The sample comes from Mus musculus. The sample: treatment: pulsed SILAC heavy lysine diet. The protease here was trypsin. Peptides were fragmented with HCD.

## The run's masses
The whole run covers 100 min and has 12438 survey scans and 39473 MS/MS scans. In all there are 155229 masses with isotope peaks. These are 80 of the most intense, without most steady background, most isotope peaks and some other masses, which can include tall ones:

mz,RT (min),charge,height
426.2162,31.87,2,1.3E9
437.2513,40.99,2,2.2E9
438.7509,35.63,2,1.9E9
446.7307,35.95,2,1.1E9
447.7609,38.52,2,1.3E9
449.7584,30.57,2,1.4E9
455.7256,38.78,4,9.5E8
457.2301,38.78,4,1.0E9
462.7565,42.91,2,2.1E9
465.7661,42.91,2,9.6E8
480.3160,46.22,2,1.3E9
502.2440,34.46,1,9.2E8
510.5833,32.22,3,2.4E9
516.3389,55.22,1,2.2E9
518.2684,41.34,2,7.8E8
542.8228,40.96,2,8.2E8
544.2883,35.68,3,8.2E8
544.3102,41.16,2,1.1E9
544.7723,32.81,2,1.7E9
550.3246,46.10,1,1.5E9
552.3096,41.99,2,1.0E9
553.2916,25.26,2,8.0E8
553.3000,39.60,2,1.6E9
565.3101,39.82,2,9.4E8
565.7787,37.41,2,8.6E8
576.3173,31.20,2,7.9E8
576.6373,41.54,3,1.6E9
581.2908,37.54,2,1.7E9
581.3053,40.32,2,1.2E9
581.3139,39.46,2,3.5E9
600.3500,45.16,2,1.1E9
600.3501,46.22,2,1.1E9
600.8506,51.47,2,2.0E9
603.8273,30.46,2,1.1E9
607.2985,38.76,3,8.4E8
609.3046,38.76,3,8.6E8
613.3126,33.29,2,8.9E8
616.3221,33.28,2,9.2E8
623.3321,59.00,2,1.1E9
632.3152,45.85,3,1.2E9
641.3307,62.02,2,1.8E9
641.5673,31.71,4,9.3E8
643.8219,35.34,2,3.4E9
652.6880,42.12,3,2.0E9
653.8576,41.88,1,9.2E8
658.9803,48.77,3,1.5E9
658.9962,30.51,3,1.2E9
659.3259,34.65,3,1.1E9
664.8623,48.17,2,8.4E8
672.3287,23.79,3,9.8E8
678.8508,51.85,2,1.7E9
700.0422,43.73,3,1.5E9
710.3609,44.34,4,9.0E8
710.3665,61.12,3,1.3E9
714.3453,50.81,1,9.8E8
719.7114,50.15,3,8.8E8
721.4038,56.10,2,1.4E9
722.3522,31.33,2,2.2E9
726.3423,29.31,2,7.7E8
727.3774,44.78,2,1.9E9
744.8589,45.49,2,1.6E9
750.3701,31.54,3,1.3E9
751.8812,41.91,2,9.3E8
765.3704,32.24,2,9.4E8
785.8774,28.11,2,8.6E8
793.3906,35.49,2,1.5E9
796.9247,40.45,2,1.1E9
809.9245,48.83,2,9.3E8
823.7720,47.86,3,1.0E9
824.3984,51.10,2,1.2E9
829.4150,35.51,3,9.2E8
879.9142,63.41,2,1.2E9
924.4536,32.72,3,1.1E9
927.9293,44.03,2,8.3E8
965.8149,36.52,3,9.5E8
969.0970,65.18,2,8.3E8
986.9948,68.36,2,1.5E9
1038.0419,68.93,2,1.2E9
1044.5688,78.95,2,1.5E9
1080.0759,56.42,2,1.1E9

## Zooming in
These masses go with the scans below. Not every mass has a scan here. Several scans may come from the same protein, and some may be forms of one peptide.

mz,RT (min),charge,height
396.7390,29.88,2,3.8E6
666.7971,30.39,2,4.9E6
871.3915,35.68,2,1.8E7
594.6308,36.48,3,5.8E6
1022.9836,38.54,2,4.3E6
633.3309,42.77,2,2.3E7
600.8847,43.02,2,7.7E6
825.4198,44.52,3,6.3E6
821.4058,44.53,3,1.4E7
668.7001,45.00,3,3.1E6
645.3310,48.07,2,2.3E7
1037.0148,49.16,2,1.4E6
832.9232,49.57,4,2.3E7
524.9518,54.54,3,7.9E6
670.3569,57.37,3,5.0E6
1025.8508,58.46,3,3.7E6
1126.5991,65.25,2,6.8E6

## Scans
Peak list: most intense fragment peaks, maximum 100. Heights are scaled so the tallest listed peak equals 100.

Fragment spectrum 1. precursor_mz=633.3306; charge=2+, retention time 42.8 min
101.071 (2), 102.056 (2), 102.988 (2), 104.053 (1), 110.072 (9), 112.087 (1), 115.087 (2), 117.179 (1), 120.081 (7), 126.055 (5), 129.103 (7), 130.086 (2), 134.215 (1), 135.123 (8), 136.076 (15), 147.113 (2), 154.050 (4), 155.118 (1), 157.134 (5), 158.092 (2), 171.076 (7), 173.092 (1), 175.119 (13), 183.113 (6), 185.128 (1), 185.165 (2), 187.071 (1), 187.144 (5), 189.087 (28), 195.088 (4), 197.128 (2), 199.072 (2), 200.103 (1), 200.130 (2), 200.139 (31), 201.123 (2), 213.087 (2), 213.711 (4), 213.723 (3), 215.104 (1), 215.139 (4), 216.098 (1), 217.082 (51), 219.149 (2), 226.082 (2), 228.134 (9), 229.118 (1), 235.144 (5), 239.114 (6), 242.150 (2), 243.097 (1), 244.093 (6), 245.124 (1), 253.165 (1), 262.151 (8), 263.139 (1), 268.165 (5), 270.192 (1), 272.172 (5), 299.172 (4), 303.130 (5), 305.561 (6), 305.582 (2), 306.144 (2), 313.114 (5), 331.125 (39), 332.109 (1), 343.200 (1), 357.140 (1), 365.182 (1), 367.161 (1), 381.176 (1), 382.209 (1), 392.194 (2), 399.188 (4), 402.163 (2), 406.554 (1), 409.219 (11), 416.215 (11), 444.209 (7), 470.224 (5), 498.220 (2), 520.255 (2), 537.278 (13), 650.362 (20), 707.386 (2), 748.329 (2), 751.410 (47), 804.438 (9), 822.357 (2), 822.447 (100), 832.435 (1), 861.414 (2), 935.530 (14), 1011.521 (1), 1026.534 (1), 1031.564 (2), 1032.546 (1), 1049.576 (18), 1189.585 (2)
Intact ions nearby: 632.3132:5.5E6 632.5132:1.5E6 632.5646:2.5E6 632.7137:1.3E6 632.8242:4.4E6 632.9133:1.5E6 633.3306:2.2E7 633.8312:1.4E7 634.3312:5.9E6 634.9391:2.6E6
Peptide: SENIATLQFSR
How sure: firm
Protein: Titin (Ttn, A2ASS6)
Interpreted peaks: 175.119 y1 +R, 262.151 y2 +S, 409.219 y3 +F, 537.278 y4 +Q, 650.362 y5 +L, 751.410 y6 +T, 822.447 y7 +A, 935.530 y8 +I, 1049.576 y9 +N, 217.082 b2 +SE, 331.125 b3 +N, 444.209 b4 +I, 158.092 y1-NH3, 245.124 y2-NH3, 392.194 y3-NH3, 520.255 y4-NH3, 804.438 y7-H2O, 1031.564 y9-H2O, 1032.546 y9-NH3, 199.072 b2-H2O, 313.114 b3-H2O, 498.220 b5-NH3, 189.087 a2, 303.130 a3, 416.215 a4, 157.134 int. IA-CO, 173.092 int. AT, 185.128 int. IA, 187.144 int. TL-CO, 197.128 int. TL-H2O, 200.139 int. NI-CO, 215.139 int. TL, 216.098 int. EN-CO, 226.082 int. EN-H2O, 228.134 int. NI, 242.150 int. LQ, 244.093 int. EN, 299.172 int. NIA, 343.200 int. TLQ, 101.071 immonium Q, 102.056 immonium E, 112.087 immonium R-NH3, 120.081 immonium F

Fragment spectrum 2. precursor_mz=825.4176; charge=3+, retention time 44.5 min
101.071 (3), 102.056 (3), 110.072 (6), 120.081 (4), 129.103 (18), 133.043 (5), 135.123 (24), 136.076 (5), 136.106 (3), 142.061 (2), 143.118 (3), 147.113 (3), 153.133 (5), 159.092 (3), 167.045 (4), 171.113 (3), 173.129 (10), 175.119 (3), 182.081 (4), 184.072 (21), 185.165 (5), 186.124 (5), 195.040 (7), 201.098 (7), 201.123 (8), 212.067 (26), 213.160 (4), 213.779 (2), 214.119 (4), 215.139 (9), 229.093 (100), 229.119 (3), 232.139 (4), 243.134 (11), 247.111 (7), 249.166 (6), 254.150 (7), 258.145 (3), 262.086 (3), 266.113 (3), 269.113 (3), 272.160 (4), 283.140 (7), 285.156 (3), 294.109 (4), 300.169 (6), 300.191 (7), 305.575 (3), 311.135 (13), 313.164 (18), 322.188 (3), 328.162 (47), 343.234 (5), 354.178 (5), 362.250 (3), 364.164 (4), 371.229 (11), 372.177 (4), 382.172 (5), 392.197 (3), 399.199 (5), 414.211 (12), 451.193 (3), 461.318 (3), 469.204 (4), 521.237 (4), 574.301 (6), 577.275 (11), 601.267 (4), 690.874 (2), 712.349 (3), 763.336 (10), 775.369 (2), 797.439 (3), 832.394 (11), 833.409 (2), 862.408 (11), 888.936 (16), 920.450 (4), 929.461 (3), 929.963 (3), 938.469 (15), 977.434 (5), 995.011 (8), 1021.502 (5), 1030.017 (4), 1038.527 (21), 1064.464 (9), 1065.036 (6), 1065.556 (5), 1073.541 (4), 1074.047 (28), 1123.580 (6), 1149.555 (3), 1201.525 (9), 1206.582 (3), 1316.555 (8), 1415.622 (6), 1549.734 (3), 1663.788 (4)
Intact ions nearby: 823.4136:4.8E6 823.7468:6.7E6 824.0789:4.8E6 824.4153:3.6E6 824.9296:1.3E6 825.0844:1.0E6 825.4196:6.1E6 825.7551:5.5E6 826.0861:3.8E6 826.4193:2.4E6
Peptide: NNVASLVINK[+6.0201]VDHSDVGEYTC[+57.0215]K[+6.0201]
How sure: firm
Protein: Titin (Ttn, A2ASS6)
Interpreted peaks: 153.133 y1 +K[+6.0201], 313.164 y2 +C[+57.0215], 414.211 y3 +T, 577.275 y4 +Y, 763.336 y6 +GE, 382.172 y6^2+, 862.408 y7 +V, 977.434 y8 +D, 1064.464 y9 +S, 1201.525 y10 +H, 601.267 y10^2+, 1316.555 y11 +D, 1415.622 y12 +V, 1549.734 y13 +K[+6.0201], 775.369 y13^2+, 1663.788 y14 +N, 832.394 y14^2+, 888.936 y15^2+ +I, 938.469 y16^2+ +V, 995.011 y17^2+ +L, 1038.527 y18^2+ +S, 1074.047 y19^2+ +A, 1123.580 y20^2+ +V, 229.093 b2 +NN, 328.162 b3 +V, 399.199 b4 +A, 135.123 y1-H2O, 136.106 y1-NH3, 929.461 y16-H2O^2+, 929.963 y16-NH3^2+, 1030.017 y18-NH3^2+, 1065.036 y19-H2O^2+, 212.067 b2-NH3, 311.135 b3-NH3, 469.204 b5-NH3, 201.098 a2, 300.169 a3, 143.118 int. VA-CO, 171.113 int. VA, 173.129 int. SL-CO, 185.165 int. LV-CO, 186.124 int. NV-CO, 201.123 int. SL, 213.160 int. LV, 214.119 int. NV, 249.166 int. NK[+6.0201], 254.150 int. ASL-H2O, 258.145 int. VAS, 262.086 int. TC[+57.0215], 272.160 int. ASL, 285.156 int. NVA, 300.191 int. SLV, 362.250 int. INK[+6.0201], 371.229 int. VASL, 461.318 int. VINK[+6.0201], 102.056 immonium E, 110.072 immonium H, 133.043 immonium C(cam), 136.076 immonium Y

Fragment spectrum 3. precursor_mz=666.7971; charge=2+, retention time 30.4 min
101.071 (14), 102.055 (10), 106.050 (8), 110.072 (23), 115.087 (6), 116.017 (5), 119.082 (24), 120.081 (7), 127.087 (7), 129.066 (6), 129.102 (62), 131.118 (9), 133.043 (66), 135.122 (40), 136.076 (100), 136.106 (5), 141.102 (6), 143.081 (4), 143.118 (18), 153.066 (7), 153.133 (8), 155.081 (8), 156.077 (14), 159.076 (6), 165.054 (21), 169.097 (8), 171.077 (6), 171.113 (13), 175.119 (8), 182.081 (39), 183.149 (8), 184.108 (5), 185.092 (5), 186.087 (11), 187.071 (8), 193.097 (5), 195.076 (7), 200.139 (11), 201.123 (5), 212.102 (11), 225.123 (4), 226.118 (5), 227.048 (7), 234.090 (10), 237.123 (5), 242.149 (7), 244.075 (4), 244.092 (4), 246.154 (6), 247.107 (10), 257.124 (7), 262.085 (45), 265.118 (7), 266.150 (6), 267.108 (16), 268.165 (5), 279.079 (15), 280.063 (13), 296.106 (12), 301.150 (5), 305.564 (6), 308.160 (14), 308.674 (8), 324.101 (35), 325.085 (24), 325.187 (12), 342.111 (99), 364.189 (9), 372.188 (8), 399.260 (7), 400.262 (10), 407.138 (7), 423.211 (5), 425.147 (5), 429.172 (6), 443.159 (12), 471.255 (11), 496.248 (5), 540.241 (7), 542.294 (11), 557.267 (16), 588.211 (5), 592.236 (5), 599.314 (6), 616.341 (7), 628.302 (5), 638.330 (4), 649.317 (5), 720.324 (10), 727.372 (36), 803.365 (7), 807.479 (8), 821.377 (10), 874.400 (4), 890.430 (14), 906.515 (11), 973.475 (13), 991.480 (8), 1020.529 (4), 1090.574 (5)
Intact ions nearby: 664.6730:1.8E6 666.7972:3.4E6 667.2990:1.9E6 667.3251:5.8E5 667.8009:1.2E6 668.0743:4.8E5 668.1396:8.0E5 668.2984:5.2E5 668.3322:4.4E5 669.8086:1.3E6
Peptide: VAKGDAGQYTC[+57.0215]Y
How sure: firm
Protein: Titin (Ttn, A2ASS6)
Interpreted peaks: 182.081 y1 +Y, 342.111 y2 +C[+57.0215], 443.159 y3 +T, 171.113 b2 +VA, 471.255 b5 +KGD, 542.294 b6 +A, 599.314 b7 +G, 727.372 b8 +Q, 364.189 b8^2+, 890.430 b9 +Y, 991.480 b10 +T, 496.248 b10^2+, 324.101 y2-H2O, 425.147 y3-H2O, 588.211 y4-H2O, 973.475 b10-H2O, 143.118 a2, 244.092 int. GDA, 257.124 int. AGQ, 301.150 int. KGD, 372.188 int. AKGD, 101.071 immonium Q, 133.043 immonium C(cam), 136.076 immonium Y

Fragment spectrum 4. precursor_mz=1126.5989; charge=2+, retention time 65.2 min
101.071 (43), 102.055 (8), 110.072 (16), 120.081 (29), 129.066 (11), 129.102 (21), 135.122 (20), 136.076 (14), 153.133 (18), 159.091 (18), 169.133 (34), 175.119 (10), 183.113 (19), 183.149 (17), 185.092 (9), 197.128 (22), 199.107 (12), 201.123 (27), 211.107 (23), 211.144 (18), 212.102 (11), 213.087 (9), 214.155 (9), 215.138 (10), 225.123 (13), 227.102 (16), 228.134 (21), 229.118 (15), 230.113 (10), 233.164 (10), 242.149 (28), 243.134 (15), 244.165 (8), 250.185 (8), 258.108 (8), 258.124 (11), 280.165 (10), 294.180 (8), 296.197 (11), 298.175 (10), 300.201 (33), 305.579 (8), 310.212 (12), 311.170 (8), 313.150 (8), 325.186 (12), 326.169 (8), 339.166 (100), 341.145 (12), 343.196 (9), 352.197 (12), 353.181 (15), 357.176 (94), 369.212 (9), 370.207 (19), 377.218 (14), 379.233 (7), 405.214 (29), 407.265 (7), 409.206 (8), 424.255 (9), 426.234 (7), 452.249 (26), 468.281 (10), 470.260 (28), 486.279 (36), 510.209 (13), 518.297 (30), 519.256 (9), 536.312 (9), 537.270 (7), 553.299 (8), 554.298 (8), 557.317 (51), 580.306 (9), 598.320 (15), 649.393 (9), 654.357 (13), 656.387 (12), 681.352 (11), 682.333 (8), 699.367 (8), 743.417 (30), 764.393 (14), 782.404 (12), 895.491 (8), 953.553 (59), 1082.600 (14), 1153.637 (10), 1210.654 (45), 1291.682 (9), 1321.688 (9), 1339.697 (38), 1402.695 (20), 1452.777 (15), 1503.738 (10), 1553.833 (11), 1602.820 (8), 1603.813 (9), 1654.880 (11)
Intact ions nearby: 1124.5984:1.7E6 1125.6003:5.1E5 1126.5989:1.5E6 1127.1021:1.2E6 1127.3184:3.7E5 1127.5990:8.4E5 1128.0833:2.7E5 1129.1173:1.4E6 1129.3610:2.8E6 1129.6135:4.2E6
Peptide: EVQLQTTIEGAEPISVAWFK[+6.0201]
How sure: firm
Protein: Titin (Ttn, A2ASS6)
Interpreted peaks: 153.133 y1 +K[+6.0201], 300.201 y2 +F, 486.279 y3 +W, 557.317 y4 +A, 656.387 y5 +V, 743.417 y6 +S, 953.553 y8 +PI, 1082.600 y9 +E, 1153.637 y10 +A, 1210.654 y11 +G, 1339.697 y12 +E, 1452.777 y13 +I, 1553.833 y14 +T, 1654.880 y15 +T, 229.118 b2 +EV, 357.176 b3 +Q, 470.260 b4 +L, 598.320 b5 +Q, 699.367 b6 +T, 135.122 y1-H2O, 1321.688 y12-H2O, 211.107 b2-H2O, 339.166 b3-H2O, 452.249 b4-H2O, 580.306 b5-H2O, 681.352 b6-H2O, 682.333 b6-NH3, 782.404 b7-H2O, 895.491 b8-H2O, 102.055 a1, 201.123 a2, 129.066 int. GA, 183.149 int. PI-CO, 197.128 int. TI-H2O, 199.107 int. EP-CO, 211.144 int. PI, 212.102 int. QT-H2O, 214.155 int. QL-CO, 215.138 int. TI, 225.123 int. IE-H2O, 227.102 int. EP, 228.134 int. VQ, 230.113 int. QT, 242.149 int. QL, 243.134 int. IE, 258.108 int. EGA, 258.124 int. AW, 280.165 int. PIS-H2O, 298.175 int. PIS, 325.186 int. LQT-H2O, 343.196 int. LQT, 370.207 int. QLQ, 468.281 int. PISVA, 654.357 int. PISVAW, 101.071 immonium Q, 120.081 immonium F, 159.091 immonium W

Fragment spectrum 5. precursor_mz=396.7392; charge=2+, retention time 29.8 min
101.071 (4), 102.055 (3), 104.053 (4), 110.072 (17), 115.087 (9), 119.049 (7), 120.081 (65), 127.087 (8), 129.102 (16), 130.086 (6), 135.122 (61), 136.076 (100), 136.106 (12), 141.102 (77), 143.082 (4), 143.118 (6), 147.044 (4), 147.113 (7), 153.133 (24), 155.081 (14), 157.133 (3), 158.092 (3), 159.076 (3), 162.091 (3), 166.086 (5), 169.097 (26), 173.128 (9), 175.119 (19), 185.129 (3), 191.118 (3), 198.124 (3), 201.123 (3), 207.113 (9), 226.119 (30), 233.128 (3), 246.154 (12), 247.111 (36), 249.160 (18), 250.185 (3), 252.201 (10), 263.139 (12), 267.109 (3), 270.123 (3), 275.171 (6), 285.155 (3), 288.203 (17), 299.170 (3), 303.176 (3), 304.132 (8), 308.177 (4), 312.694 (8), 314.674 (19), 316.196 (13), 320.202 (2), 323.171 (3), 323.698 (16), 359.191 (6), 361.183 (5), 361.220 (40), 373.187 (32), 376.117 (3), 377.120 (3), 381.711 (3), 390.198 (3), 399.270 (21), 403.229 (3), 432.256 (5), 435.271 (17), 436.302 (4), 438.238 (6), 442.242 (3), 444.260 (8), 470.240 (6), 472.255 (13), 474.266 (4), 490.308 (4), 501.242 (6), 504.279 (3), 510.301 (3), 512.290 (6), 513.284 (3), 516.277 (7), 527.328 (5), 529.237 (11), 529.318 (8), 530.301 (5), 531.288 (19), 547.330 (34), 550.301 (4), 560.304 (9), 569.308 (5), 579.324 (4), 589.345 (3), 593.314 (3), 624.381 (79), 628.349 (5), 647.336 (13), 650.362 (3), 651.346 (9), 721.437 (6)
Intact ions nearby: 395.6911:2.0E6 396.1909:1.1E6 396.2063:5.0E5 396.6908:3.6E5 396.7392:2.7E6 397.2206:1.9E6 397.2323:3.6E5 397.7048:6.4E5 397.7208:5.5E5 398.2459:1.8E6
Peptide: APPQFVK[+6.0201]
How sure: firm
Protein: Titin (Ttn, A2ASS6)
Interpreted peaks: 153.133 y1 +K[+6.0201], 252.201 y2 +V, 399.270 y3 +F, 527.328 y4 +Q, 624.381 y5 +P, 312.694 y5^2+, 721.437 y6 +P, 361.220 y6^2+, 169.097 b2 +AP, 135.122 y1-H2O, 136.106 y1-NH3, 510.301 y4-NH3, 141.102 a2, 323.171 int. PPQ, 373.187 int. PQF, 470.240 int. PPQF, 472.255 int. PQFV, 569.308 int. PPQFV, 101.071 immonium Q, 120.081 immonium F

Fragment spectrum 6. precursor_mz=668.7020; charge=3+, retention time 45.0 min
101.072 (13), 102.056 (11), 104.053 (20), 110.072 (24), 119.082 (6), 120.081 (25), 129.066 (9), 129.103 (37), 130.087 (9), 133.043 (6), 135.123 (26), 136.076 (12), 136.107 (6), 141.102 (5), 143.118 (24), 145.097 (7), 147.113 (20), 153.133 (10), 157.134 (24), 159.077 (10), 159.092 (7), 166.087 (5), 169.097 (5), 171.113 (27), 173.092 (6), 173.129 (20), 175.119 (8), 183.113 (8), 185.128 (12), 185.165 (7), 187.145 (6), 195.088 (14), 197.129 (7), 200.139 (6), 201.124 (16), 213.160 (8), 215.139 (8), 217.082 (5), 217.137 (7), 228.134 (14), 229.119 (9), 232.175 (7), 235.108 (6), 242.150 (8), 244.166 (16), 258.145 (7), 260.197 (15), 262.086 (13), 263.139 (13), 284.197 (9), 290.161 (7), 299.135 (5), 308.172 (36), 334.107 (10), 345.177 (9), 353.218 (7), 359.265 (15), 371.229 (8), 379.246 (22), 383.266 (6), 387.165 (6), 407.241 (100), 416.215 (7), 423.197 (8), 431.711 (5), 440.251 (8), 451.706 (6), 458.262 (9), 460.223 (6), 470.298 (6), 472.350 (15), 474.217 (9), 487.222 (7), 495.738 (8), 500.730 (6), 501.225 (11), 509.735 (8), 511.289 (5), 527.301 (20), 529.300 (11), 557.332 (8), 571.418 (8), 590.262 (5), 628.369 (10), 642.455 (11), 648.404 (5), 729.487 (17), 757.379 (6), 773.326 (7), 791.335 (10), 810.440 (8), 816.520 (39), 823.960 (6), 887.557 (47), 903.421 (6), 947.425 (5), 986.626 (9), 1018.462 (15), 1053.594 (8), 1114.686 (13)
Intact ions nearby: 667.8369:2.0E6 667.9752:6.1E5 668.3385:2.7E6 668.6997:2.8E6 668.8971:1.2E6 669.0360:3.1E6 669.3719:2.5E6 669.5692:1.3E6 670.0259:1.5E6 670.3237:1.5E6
Peptide: TC[+57.0215]KAENSVGAVASSAVLVIK
How sure: firm
Protein: Titin (Ttn, A2ASS6)
Interpreted peaks: 147.113 y1 +K, 260.197 y2 +I, 359.265 y3 +V, 472.350 y4 +L, 571.418 y5 +V, 642.455 y6 +A, 729.487 y7 +S, 816.520 y8 +S, 887.557 y9 +A, 986.626 y10 +V, 1114.686 y12 +GA, 262.086 b2 +TC[+57.0215], 590.262 b5 +KAE, 791.335 b7 +NS, 947.425 b9 +VG, 474.217 b9^2+, 1018.462 b10 +A, 509.735 b10^2+, 129.103 y1-H2O, 130.087 y1-NH3, 773.326 b7-H2O, 387.165 b7-H2O^2+, 500.730 b10-H2O^2+, 501.225 b10-NH3^2+, 228.134 int. VGA, 242.150 int. AVA, 258.145 int. VAS, 284.197 int. AVL, 345.177 int. VASS, 371.229 int. SAVL, 383.266 int. AVLV, 102.056 immonium E, 133.043 immonium C(cam)

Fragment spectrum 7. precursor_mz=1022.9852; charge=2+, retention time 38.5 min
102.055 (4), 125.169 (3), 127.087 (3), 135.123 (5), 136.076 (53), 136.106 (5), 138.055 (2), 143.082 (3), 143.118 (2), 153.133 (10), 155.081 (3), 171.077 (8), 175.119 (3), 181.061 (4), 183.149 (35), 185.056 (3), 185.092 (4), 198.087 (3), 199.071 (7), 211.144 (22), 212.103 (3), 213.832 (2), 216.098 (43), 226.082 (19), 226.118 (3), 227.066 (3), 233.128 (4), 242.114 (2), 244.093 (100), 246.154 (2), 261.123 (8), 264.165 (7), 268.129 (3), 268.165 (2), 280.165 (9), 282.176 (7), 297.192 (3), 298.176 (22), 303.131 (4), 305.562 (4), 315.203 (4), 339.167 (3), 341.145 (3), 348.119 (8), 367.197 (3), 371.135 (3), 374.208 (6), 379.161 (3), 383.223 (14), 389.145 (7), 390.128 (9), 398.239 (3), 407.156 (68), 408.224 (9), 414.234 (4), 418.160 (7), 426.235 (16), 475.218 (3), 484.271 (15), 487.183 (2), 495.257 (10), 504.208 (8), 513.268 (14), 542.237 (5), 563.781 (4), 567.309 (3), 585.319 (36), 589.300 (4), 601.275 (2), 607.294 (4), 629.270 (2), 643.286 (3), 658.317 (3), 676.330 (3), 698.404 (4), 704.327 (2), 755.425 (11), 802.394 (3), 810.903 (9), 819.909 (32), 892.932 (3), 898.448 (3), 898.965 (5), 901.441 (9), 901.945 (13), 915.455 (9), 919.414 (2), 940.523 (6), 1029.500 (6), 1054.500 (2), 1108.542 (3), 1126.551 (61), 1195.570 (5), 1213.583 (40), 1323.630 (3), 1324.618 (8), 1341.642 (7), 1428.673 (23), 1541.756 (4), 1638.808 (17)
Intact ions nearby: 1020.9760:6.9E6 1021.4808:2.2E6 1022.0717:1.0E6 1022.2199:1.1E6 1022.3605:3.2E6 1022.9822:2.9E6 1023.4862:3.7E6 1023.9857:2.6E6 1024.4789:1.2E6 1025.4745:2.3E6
Peptide: NEYPLSQSPNC[+57.0215]GITTTEK[+6.0201]
How sure: firm
Protein: Titin (Ttn, A2ASS6)
Interpreted peaks: 153.133 y1 +K[+6.0201], 282.176 y2 +E, 383.223 y3 +T, 484.271 y4 +T, 585.319 y5 +T, 698.404 y6 +I, 755.425 y7 +G, 915.455 y8 +C[+57.0215], 1029.500 y9 +N, 1126.551 y10 +P, 563.781 y10^2+, 1213.583 y11 +S, 607.294 y11^2+, 1341.642 y12 +Q, 1428.673 y13 +S, 1541.756 y14 +L, 1638.808 y15 +P, 819.909 y15^2+, 901.441 y16^2+ +Y, 244.093 b2 +NE, 407.156 b3 +Y, 504.208 b4 +P, 704.327 b6 +LS, 919.414 b8 +QS, 135.123 y1-H2O, 136.106 y1-NH3, 264.165 y2-H2O, 567.309 y5-H2O, 1108.542 y10-H2O, 1195.570 y11-H2O, 1323.630 y12-H2O, 1324.618 y12-NH3, 810.903 y15-H2O^2+, 892.932 y16-NH3^2+, 226.082 b2-H2O, 227.066 b2-NH3, 389.145 b3-H2O, 390.128 b3-NH3, 487.183 b4-NH3, 216.098 a2, 379.161 a3, 676.330 a6, 183.149 int. PL-CO, 185.092 int. SP, 211.144 int. PL, 212.103 int. PN, 233.128 int. YP-CO, 261.123 int. YP, 280.165 int. PLS-H2O, 298.176 int. PLS, 303.131 int. SQS, 374.208 int. YPL, 426.235 int. PLSQ, 513.268 int. PLSQS, 542.237 int. PNC[+57.0215]GI, 643.286 int. PNC[+57.0215]GIT, 102.055 immonium E, 136.076 immonium Y, 901.945 y16^2+ isotope

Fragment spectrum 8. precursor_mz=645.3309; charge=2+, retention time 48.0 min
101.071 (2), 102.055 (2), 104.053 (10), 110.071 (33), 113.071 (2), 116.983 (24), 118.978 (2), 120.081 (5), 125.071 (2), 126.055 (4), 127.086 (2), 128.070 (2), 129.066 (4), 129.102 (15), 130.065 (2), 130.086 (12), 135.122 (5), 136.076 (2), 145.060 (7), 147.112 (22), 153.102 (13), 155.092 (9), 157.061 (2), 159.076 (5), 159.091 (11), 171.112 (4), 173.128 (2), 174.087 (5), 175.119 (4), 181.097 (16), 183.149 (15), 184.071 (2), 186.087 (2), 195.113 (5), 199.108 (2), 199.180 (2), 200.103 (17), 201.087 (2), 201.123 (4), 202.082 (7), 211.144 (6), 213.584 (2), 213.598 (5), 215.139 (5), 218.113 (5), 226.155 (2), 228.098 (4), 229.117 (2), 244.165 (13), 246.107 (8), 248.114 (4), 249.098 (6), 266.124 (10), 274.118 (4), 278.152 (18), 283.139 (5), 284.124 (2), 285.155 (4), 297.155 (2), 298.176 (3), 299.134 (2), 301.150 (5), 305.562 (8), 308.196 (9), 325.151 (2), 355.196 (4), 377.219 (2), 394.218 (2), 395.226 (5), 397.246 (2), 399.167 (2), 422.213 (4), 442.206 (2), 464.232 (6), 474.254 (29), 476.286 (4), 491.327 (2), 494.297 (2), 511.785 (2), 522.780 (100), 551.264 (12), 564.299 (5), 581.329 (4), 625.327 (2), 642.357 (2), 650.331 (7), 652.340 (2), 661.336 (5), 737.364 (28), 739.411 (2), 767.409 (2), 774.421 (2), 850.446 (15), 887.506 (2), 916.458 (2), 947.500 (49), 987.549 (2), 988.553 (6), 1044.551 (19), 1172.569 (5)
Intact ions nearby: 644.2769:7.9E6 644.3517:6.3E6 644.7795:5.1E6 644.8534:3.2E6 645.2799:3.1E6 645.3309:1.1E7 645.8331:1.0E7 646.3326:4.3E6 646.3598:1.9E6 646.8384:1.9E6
Peptide: SGTPPISVSWMK
How sure: firm
Protein: Titin (Ttn, A2ASS6)
Interpreted peaks: 147.112 y1 +K, 278.152 y2 +M, 464.232 y3 +W, 551.264 y4 +S, 650.331 y5 +V, 737.364 y6 +S, 850.446 y7 +I, 947.500 y8 +P, 474.254 y8^2+, 1044.551 y9 +P, 522.780 y9^2+, 145.060 b2 +SG, 246.107 b3 +T, 129.102 y1-H2O, 130.086 y1-NH3, 564.299 y10-H2O^2+, 228.098 b3-H2O, 325.151 b4-H2O, 218.113 a3, 159.076 int. GT, 171.112 int. TP-CO, 173.128 int. IS-CO, 181.097 int. TP-H2O, 183.149 int. PI-CO, 195.113 int. PP, 199.108 int. TP, 201.123 int. IS, 211.144 int. PI, 274.118 int. SW, 298.176 int. PIS, 308.196 int. PPI, 395.226 int. PPIS, 397.246 int. PISV, 494.297 int. PPISV, 581.329 int. PPISVS, 104.053 immonium M, 159.091 immonium W

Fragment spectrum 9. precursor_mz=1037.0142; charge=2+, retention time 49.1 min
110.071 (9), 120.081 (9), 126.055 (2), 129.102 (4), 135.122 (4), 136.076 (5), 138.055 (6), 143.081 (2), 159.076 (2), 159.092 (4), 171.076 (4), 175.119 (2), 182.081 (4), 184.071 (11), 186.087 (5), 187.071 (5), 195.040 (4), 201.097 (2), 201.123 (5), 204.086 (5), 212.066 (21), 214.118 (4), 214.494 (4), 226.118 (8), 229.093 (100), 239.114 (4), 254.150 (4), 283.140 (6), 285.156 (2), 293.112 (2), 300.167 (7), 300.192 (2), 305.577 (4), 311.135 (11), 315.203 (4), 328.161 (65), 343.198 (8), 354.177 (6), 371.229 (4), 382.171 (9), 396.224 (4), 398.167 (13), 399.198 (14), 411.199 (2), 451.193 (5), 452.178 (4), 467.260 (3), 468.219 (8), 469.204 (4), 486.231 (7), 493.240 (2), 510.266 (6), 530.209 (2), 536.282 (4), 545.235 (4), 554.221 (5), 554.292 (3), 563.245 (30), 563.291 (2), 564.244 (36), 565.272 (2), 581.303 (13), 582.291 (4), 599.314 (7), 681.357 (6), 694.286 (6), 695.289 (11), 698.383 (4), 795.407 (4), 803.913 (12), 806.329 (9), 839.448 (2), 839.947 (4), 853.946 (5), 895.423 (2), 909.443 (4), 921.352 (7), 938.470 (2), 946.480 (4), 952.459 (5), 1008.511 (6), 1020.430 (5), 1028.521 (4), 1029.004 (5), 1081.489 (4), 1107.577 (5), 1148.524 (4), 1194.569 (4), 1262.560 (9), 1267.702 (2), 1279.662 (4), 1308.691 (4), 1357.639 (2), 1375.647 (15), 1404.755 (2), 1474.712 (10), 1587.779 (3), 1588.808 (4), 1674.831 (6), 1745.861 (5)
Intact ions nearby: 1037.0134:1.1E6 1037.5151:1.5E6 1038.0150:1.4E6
Relative to scan 2, this peptide measures about 401.22 Da lighter. The peaks in common include scan 2's b2, b3 and b4. Moved by the same mass: that scan's y13 to 1148.524 (y10 here), y14 to 1262.560 (y11 here).
Peptide: NNVASLVINKVDHSDVGEY
How sure: firm
Protein: Titin (Ttn, A2ASS6)
Interpreted peaks: 182.081 y1 +Y, 806.329 y7, 921.352 y8 +D, 1020.430 y9 +V, 1148.524 y10 +K, 1262.560 y11 +N, 1375.647 y12 +I, 1474.712 y13 +V, 1674.831 y15 +SL, 1745.861 y16 +A, 229.093 b2 +NN, 328.161 b3 +V, 399.198 b4 +A, 486.231 b5 +S, 599.314 b6 +L, 698.383 b7 +V, 1267.702 b12, 1404.755 b13 +H, 803.913 b15^2+ +SD, 946.480 b18^2+ +VGE, 293.112 y2-H2O, 1357.639 y12-H2O, 212.066 b2-NH3, 311.135 b3-NH3, 382.171 b4-NH3, 468.219 b5-H2O, 469.204 b5-NH3, 581.303 b6-H2O, 582.291 b6-NH3, 681.357 b7-NH3, 1588.808 b15-H2O, 795.407 b15-NH3^2+, 201.097 a2, 300.167 a3, 159.076 int. AS, 187.071 int. GE, 201.123 int. SL, 214.118 int. NV, 285.156 int. NVA, 300.192 int. SLV, 343.198 int. KVD, 371.229 int. VASL, 110.071 immonium H, 136.076 immonium Y

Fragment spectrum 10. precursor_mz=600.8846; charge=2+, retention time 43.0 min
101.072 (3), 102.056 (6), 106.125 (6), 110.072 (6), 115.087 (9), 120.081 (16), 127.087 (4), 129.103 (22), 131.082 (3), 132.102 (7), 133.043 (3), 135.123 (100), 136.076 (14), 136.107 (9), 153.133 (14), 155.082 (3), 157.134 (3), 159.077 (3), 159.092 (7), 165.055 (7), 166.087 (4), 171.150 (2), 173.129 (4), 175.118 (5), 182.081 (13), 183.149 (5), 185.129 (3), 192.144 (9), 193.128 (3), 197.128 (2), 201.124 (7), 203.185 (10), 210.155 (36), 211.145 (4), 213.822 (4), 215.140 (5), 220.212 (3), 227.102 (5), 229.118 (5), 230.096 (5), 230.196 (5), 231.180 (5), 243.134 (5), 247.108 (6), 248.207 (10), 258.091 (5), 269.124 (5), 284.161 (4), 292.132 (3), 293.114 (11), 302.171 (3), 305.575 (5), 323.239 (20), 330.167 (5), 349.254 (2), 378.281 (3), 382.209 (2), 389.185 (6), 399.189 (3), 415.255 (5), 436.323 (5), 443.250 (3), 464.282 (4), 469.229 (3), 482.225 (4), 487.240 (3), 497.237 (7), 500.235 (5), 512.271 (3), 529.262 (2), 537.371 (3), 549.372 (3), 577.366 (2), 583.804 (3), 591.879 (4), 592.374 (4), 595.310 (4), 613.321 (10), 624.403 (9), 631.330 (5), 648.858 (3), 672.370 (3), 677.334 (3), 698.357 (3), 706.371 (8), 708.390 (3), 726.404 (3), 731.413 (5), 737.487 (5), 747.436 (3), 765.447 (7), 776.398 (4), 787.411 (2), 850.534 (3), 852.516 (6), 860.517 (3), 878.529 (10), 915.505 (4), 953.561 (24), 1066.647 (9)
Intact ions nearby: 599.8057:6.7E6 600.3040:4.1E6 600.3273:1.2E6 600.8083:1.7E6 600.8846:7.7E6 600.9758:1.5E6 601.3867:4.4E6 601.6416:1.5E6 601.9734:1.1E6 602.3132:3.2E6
Peptide: K[+6.0201]LTDISTIIGK[+6.0201]
How sure: firm
Protein: Titin (Ttn, A2ASS6)
Interpreted peaks: 153.133 y1 +K[+6.0201], 210.155 y2 +G, 323.239 y3 +I, 436.323 y4 +I, 537.371 y5 +T, 624.403 y6 +S, 737.487 y7 +I, 852.516 y8 +D, 953.561 y9 +T, 1066.647 y10 +L, 248.207 b2 +K[+6.0201]L, 349.254 b3 +T, 464.282 b4 +D, 577.366 b5 +I, 765.447 b7 +ST, 878.529 b8 +I, 135.123 y1-H2O, 136.107 y1-NH3, 192.144 y2-H2O, 193.128 y2-NH3, 230.196 b2-H2O, 231.180 b2-NH3, 747.436 b7-H2O, 860.517 b8-H2O, 220.212 a2, 549.372 a5, 850.534 a8, 591.879 parent-H2O^2+, 592.374 parent-NH3^2+, 284.161 int. IST-H2O, 302.171 int. IST, 330.167 int. LTD, 415.255 int. ISTI, 443.250 int. LTDI

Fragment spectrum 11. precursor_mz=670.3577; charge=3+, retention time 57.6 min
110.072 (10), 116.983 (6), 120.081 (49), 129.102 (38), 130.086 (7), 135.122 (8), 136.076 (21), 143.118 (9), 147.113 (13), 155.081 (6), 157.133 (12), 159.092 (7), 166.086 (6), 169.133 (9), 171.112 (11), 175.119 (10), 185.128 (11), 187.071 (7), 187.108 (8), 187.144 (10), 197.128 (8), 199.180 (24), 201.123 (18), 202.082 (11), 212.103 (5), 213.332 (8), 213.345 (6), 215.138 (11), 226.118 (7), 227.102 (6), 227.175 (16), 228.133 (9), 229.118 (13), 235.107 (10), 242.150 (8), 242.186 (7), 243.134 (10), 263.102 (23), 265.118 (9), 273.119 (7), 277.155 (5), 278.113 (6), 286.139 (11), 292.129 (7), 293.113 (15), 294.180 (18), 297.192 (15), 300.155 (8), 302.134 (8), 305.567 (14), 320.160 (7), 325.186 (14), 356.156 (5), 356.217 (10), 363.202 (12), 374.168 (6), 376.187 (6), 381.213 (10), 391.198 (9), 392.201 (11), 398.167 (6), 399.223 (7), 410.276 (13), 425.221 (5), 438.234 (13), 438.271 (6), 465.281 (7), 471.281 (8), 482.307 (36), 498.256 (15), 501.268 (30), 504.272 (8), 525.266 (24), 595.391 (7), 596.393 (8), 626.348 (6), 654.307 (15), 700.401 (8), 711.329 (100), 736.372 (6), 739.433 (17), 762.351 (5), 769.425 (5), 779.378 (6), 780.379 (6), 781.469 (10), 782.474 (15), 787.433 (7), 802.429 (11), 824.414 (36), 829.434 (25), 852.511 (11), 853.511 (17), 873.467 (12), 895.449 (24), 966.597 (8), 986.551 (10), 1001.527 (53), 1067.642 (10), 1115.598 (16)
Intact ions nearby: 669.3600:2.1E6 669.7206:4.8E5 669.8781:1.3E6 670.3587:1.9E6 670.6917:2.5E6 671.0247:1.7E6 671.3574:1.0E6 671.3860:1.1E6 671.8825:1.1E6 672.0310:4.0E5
Peptide: FDLKPVSVDLALGESGSFK
How sure: firm
Protein: Titin (Ttn, A2ASS6)
Interpreted peaks: 147.113 y1 +K, 294.180 y2 +F, 381.213 y3 +S, 438.234 y4 +G, 525.266 y5 +S, 654.307 y6 +E, 711.329 y7 +G, 824.414 y8 +L, 895.449 y9 +A, 263.102 b2 +FD, 376.187 b3 +L, 700.401 b6 +KPV, 787.433 b7 +S, 1001.527 b9 +VD, 501.268 b9^2+, 129.102 y1-H2O, 130.086 y1-NH3, 277.155 y2-NH3, 363.202 y3-H2O, 769.425 b7-H2O, 235.107 a2, 242.150 int. ALG, 292.129 int. GSF, 300.155 int. DLA, 302.134 int. SVD, 399.223 int. VDLA, 498.256 int. PVSVD, 120.081 immonium F

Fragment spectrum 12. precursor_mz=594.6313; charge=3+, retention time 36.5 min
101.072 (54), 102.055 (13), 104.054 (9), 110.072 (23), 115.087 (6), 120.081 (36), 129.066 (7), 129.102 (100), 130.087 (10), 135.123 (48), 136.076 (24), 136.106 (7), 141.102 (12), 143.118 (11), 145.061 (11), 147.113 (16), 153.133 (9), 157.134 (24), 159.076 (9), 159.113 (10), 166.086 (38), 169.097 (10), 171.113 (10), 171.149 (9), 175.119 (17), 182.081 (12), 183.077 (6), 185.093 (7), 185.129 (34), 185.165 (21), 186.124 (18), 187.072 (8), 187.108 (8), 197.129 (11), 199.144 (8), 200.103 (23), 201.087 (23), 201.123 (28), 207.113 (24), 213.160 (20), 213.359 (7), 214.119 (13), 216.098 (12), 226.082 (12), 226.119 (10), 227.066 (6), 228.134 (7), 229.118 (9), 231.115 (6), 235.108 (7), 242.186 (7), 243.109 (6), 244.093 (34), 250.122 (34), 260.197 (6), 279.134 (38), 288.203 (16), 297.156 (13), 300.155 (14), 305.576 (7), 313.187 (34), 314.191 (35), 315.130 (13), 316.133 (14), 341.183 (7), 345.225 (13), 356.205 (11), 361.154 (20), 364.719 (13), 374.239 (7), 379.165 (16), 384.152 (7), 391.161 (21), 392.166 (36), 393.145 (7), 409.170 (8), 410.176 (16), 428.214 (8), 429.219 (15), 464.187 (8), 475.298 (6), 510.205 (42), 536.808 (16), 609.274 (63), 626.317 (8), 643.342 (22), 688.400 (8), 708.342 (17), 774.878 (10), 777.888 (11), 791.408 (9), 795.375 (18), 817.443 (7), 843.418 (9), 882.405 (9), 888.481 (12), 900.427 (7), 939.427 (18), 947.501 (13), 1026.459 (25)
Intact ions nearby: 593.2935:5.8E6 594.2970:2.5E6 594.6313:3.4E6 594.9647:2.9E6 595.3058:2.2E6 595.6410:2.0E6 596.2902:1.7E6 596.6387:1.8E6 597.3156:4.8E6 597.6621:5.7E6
Peptide: LKETNGLSGSSVVMECK
How sure: firm
Protein: Titin (Ttn, A2ASS6)
Interpreted peaks: 147.113 y1 +K, 250.122 y2 +C, 379.165 y3 +E, 510.205 y4 +M, 609.274 y5 +V, 708.342 y6 +V, 795.375 y7 +S, 882.405 y8 +S, 939.427 y9 +G, 1026.459 y10 +S, 242.186 b2 +LK, 643.342 b6, 129.102 y1-H2O, 130.087 y1-NH3, 361.154 y3-H2O, 626.317 b6-NH3, 102.055 immonium E, 104.054 immonium M

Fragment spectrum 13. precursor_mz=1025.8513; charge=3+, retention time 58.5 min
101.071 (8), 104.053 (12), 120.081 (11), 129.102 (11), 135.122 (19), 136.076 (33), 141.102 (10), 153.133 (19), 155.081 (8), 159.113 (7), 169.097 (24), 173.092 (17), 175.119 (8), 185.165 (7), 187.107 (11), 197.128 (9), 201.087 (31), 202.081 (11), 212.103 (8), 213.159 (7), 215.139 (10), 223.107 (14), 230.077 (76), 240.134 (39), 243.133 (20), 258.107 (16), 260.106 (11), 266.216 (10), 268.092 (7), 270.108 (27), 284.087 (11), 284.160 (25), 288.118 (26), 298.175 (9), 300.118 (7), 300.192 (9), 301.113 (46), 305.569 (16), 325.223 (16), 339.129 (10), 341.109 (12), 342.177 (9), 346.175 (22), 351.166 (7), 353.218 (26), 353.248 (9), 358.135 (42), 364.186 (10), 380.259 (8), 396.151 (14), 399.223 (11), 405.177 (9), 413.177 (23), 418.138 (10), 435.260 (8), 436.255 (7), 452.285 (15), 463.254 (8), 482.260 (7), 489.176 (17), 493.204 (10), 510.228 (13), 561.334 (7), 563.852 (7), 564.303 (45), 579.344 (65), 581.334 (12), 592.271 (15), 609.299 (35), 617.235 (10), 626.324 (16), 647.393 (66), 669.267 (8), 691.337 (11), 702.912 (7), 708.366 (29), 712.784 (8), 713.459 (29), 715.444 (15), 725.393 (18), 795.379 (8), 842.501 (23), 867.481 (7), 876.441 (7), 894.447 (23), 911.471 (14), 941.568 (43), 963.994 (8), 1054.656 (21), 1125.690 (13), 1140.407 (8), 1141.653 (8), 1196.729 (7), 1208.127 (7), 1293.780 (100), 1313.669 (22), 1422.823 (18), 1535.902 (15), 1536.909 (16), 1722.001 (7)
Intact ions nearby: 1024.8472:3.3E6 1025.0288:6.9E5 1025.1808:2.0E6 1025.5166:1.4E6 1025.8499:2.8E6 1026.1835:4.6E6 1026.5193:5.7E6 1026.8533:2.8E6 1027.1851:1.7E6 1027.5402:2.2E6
Peptide: NDAGMQEC[+57.0215]YATLSVLEPAAIVEK[+6.0201]PESIK[+6.0201]
How sure: firm
Protein: Titin (Ttn, A2ASS6)
Interpreted peaks: 153.133 y1 +K[+6.0201], 266.216 y2 +I, 353.248 y3 +S, 579.344 y5 +PE, 713.459 y6 +K[+6.0201], 842.501 y7 +E, 941.568 y8 +V, 1054.656 y9 +I, 1125.690 y10 +A, 1196.729 y11 +A, 1293.780 y12 +P, 647.393 y12^2+, 1422.823 y13 +E, 1535.902 y14 +L, 1722.001 y16 +SV, 230.077 b2 +ND, 301.113 b3 +A, 358.135 b4 +G, 489.176 b5 +M, 617.235 b6 +Q, 1140.407 b10, 135.122 y1-H2O, 561.334 y5-H2O, 702.912 y13-H2O^2+, 284.087 b3-NH3, 341.109 b4-NH3, 202.081 a2, 141.102 int. PA-CO, 155.081 int. AT-H2O, 159.113 int. SV-CO, 169.097 int. PA, 173.092 int. AT, 185.165 int. VL-CO, 187.107 int. SV, 197.128 int. TL-H2O, 213.159 int. VL, 215.139 int. TL, 240.134 int. PAA, 243.133 int. LE, 258.107 int. QE, 260.106 int. MQ, 300.192 int. LSV, 353.218 int. PAAI, 418.138 int. QEC[+57.0215], 452.285 int. PAAIV, 101.071 immonium Q, 104.053 immonium M, 136.076 immonium Y, 1536.909 y14 isotope

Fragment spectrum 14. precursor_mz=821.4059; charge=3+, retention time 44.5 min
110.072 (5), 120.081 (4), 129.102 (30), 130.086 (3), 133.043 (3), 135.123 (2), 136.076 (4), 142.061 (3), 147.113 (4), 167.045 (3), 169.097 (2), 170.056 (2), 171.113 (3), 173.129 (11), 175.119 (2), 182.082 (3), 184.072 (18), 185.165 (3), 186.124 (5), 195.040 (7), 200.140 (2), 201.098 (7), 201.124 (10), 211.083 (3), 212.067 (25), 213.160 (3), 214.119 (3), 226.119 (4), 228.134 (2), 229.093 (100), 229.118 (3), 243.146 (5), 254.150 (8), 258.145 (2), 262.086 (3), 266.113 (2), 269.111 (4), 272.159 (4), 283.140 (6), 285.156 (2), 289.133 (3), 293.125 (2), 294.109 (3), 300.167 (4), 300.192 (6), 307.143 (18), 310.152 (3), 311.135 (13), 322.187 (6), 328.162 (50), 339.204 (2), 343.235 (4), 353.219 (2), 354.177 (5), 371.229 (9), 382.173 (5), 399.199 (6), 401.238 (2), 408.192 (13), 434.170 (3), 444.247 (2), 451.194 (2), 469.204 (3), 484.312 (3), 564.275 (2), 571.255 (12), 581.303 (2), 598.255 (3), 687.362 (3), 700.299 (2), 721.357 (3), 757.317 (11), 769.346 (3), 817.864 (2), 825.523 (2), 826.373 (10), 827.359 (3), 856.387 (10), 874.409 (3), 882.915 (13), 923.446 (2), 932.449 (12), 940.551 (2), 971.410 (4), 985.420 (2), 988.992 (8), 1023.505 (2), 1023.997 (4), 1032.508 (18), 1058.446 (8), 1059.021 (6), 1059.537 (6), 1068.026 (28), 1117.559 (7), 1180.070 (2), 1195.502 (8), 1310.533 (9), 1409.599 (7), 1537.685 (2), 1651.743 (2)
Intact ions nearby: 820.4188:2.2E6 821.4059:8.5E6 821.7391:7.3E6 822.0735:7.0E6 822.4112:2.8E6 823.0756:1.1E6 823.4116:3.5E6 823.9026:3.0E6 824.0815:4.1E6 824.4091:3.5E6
Compared with scan 2, the neutral mass is about 12.04 Da lighter. The peaks in common include scan 2's b2, b3 and b4. Shifted by that mass, divided by the ion's charge: that scan's y13 to 1537.685, y13^2+ to 769.346, y14 to 1651.743, y14^2+ to 826.373, y15^2+ to 882.915.
Peptide: NNVASLVINKVDHSDVGEYTC[+57.0215]K
How sure: firm
Protein: Titin (Ttn, A2ASS6)
Interpreted peaks: 147.113 y1 +K, 307.143 y2 +C[+57.0215], 408.192 y3 +T, 571.255 y4 +Y, 700.299 y5 +E, 757.317 y6 +G, 856.387 y7 +V, 971.410 y8 +D, 1058.446 y9 +S, 1195.502 y10 +H, 598.255 y10^2+, 1310.533 y11 +D, 1409.599 y12 +V, 1537.685 y13 +K, 769.346 y13^2+, 1651.743 y14 +N, 826.373 y14^2+, 882.915 y15^2+ +I, 932.449 y16^2+ +V, 988.992 y17^2+ +L, 1032.508 y18^2+ +S, 1068.026 y19^2+ +A, 1117.559 y20^2+ +V, 229.093 b2 +NN, 328.162 b3 +V, 399.199 b4 +A, 129.102 y1-H2O, 130.086 y1-NH3, 289.133 y2-H2O, 817.864 y14-NH3^2+, 874.409 y15-NH3^2+, 923.446 y16-H2O^2+, 1023.505 y18-H2O^2+, 1023.997 y18-NH3^2+, 1059.021 y19-H2O^2+, 211.083 b2-H2O, 212.067 b2-NH3, 310.152 b3-H2O, 311.135 b3-NH3, 382.173 b4-NH3, 469.204 b5-NH3, 581.303 b6-H2O, 201.098 a2, 300.167 a3, 171.113 int. VA, 173.129 int. SL-CO, 185.165 int. LV-CO, 186.124 int. NV-CO, 200.140 int. IN-CO, 201.124 int. SL, 213.160 int. LV, 214.119 int. NV, 228.134 int. IN, 243.146 int. NK, 254.150 int. ASL-H2O, 258.145 int. VAS, 262.086 int. TC[+57.0215], 272.159 int. ASL, 285.156 int. NVA, 300.192 int. SLV, 371.229 int. VASL, 110.072 immonium H, 133.043 immonium C(cam), 136.076 immonium Y

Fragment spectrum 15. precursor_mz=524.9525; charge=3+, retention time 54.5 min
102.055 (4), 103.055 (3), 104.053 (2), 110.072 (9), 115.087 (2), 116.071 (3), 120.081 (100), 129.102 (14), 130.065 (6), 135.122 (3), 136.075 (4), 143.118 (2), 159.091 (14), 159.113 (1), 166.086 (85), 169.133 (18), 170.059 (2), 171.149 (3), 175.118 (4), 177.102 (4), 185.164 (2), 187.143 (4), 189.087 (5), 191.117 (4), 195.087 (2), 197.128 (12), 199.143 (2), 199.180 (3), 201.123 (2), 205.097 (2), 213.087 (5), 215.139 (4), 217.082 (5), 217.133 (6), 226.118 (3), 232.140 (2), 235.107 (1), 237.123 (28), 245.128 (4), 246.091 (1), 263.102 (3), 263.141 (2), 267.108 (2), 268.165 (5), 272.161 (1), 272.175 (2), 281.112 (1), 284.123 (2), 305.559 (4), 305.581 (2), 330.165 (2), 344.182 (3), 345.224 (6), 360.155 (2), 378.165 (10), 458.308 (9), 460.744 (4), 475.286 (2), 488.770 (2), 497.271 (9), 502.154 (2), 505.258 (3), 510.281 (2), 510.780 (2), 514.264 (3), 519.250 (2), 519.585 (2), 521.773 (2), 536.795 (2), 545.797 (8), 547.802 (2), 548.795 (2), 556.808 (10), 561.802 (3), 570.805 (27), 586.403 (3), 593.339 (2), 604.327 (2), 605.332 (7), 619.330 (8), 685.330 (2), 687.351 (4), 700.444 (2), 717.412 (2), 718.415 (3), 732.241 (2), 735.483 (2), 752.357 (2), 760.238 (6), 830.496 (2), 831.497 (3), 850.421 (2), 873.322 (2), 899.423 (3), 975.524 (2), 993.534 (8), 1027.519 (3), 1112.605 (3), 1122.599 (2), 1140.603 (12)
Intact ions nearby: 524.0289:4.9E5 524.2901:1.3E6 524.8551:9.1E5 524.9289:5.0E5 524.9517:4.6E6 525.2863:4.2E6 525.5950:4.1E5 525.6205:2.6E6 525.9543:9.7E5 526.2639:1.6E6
Peptide: LKDVHETLGFPVAF
How sure: fair
Protein: Titin (Ttn, A2ASS6), if the peptide is right
Interpreted peaks: 166.086 y1 +F, 237.123 y2 +A, 593.339 b5, 993.534 b9, 497.271 b9^2+, 1140.603 b10 +F, 570.805 b10^2+, 619.330 b11^2+ +P, 975.524 b9-H2O, 1122.599 b10-H2O, 561.802 b10-H2O^2+, 1112.605 a10, 169.133 int. PV-CO, 177.102 int. GF-CO, 187.143 int. TL-CO, 197.128 int. PV, 205.097 int. GF, 215.139 int. TL, 217.133 int. FP-CO, 245.128 int. FP, 267.108 int. HE, 268.165 int. PVA, 272.161 int. TLG, 344.182 int. ETL, 102.055 immonium E, 110.072 immonium H, 120.081 immonium F

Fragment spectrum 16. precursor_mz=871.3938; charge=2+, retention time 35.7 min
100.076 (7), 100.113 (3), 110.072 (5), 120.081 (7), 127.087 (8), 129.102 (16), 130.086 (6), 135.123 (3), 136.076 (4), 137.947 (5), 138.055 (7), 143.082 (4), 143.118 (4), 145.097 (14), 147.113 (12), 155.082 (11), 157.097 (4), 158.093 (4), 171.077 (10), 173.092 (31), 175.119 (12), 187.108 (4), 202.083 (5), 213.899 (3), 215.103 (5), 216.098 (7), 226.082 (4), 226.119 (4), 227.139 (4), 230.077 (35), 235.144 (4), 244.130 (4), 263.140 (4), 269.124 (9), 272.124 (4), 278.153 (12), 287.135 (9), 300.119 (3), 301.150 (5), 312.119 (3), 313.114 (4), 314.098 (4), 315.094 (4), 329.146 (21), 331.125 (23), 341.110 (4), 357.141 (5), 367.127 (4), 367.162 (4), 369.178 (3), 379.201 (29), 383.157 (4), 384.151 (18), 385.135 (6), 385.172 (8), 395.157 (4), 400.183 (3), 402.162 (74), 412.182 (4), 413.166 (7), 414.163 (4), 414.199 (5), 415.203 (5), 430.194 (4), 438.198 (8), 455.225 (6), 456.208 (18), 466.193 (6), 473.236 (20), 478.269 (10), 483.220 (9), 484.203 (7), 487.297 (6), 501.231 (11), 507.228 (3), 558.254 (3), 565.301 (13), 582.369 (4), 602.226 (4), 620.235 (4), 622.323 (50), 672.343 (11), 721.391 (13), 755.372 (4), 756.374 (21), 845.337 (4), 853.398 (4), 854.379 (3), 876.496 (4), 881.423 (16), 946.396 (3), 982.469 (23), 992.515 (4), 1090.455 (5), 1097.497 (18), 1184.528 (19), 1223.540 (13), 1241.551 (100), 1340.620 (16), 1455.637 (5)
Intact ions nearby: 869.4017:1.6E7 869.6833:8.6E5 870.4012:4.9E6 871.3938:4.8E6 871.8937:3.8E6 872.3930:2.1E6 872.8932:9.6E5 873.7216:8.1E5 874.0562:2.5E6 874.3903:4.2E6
Peptide: ATNDVGSDTC[+57.0215]VGSVTMK
How sure: firm
Protein: Titin (Ttn, A2ASS6)
Interpreted peaks: 147.113 y1 +K, 278.153 y2 +M, 379.201 y3 +T, 478.269 y4 +V, 565.301 y5 +S, 622.323 y6 +G, 721.391 y7 +V, 881.423 y8 +C[+57.0215], 982.469 y9 +T, 1097.497 y10 +D, 1184.528 y11 +S, 1241.551 y12 +G, 1340.620 y13 +V, 1455.637 y14 +D, 173.092 b2 +AT, 287.135 b3 +N, 402.162 b4 +D, 501.231 b5 +V, 558.254 b6 +G, 129.102 y1-H2O, 130.086 y1-NH3, 1223.540 y12-H2O, 155.082 b2-H2O, 269.124 b3-H2O, 384.151 b4-H2O, 385.135 b4-NH3, 483.220 b5-H2O, 484.203 b5-NH3, 145.097 a2, 473.236 a5, 157.097 int. VG, 187.108 int. SV, 202.083 int. ND-CO, 215.103 int. DV, 216.098 int. TN, 226.119 int. VGS-H2O, 230.077 int. ND, 244.130 int. VGS, 272.124 int. DVG, 313.114 int. TND-H2O, 329.146 int. NDV, 331.125 int. TND, 430.194 int. TNDV

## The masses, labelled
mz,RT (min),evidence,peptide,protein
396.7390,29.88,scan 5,APPQFVK[+6.0201],Ttn
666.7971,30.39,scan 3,VAKGDAGQYTC[+57.0215]Y,Ttn
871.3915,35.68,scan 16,ATNDVGSDTC[+57.0215]VGSVTMK,Ttn
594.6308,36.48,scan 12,LKETNGLSGSSVVMECK,Ttn
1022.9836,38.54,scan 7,NEYPLSQSPNC[+57.0215]GITTTEK[+6.0201],Ttn
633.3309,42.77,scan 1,SENIATLQFSR,Ttn
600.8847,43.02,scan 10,K[+6.0201]LTDISTIIGK[+6.0201],Ttn
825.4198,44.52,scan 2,NNVASLVINK[+6.0201]VDHSDVGEYTC[+57.0215]K[+6.0201],Ttn
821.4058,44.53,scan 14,NNVASLVINKVDHSDVGEYTC[+57.0215]K,Ttn
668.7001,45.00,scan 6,TC[+57.0215]KAENSVGAVASSAVLVIK,Ttn
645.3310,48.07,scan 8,SGTPPISVSWMK,Ttn
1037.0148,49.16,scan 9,NNVASLVINKVDHSDVGEY,Ttn
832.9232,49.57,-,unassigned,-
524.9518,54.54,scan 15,LKDVHETLGFPVAF (uncertain),"Ttn, if the peptide is right"
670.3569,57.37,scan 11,FDLKPVSVDLALGESGSFK,Ttn
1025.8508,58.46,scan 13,NDAGMQEC[+57.0215]YATLSVLEPAAIVEK[+6.0201]PESIK[+6.0201],Ttn
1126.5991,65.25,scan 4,EVQLQTTIEGAEPISVAWFK[+6.0201],Ttn

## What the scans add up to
- Scans 1, 2, 3, 4, 5, 6, 7, 8, 9, 10, 11, 12, 13, 14 and 16: 14 peptides of Titin (Ttn, A2ASS6). These scans cover residues 7839-7868, 7960-7998, 8102-8120, 8162-8173, 8361-8415, 8432-8442, 8457-8484 and 8576-8592 of its 35213 residues. Scan 15 may belong here too.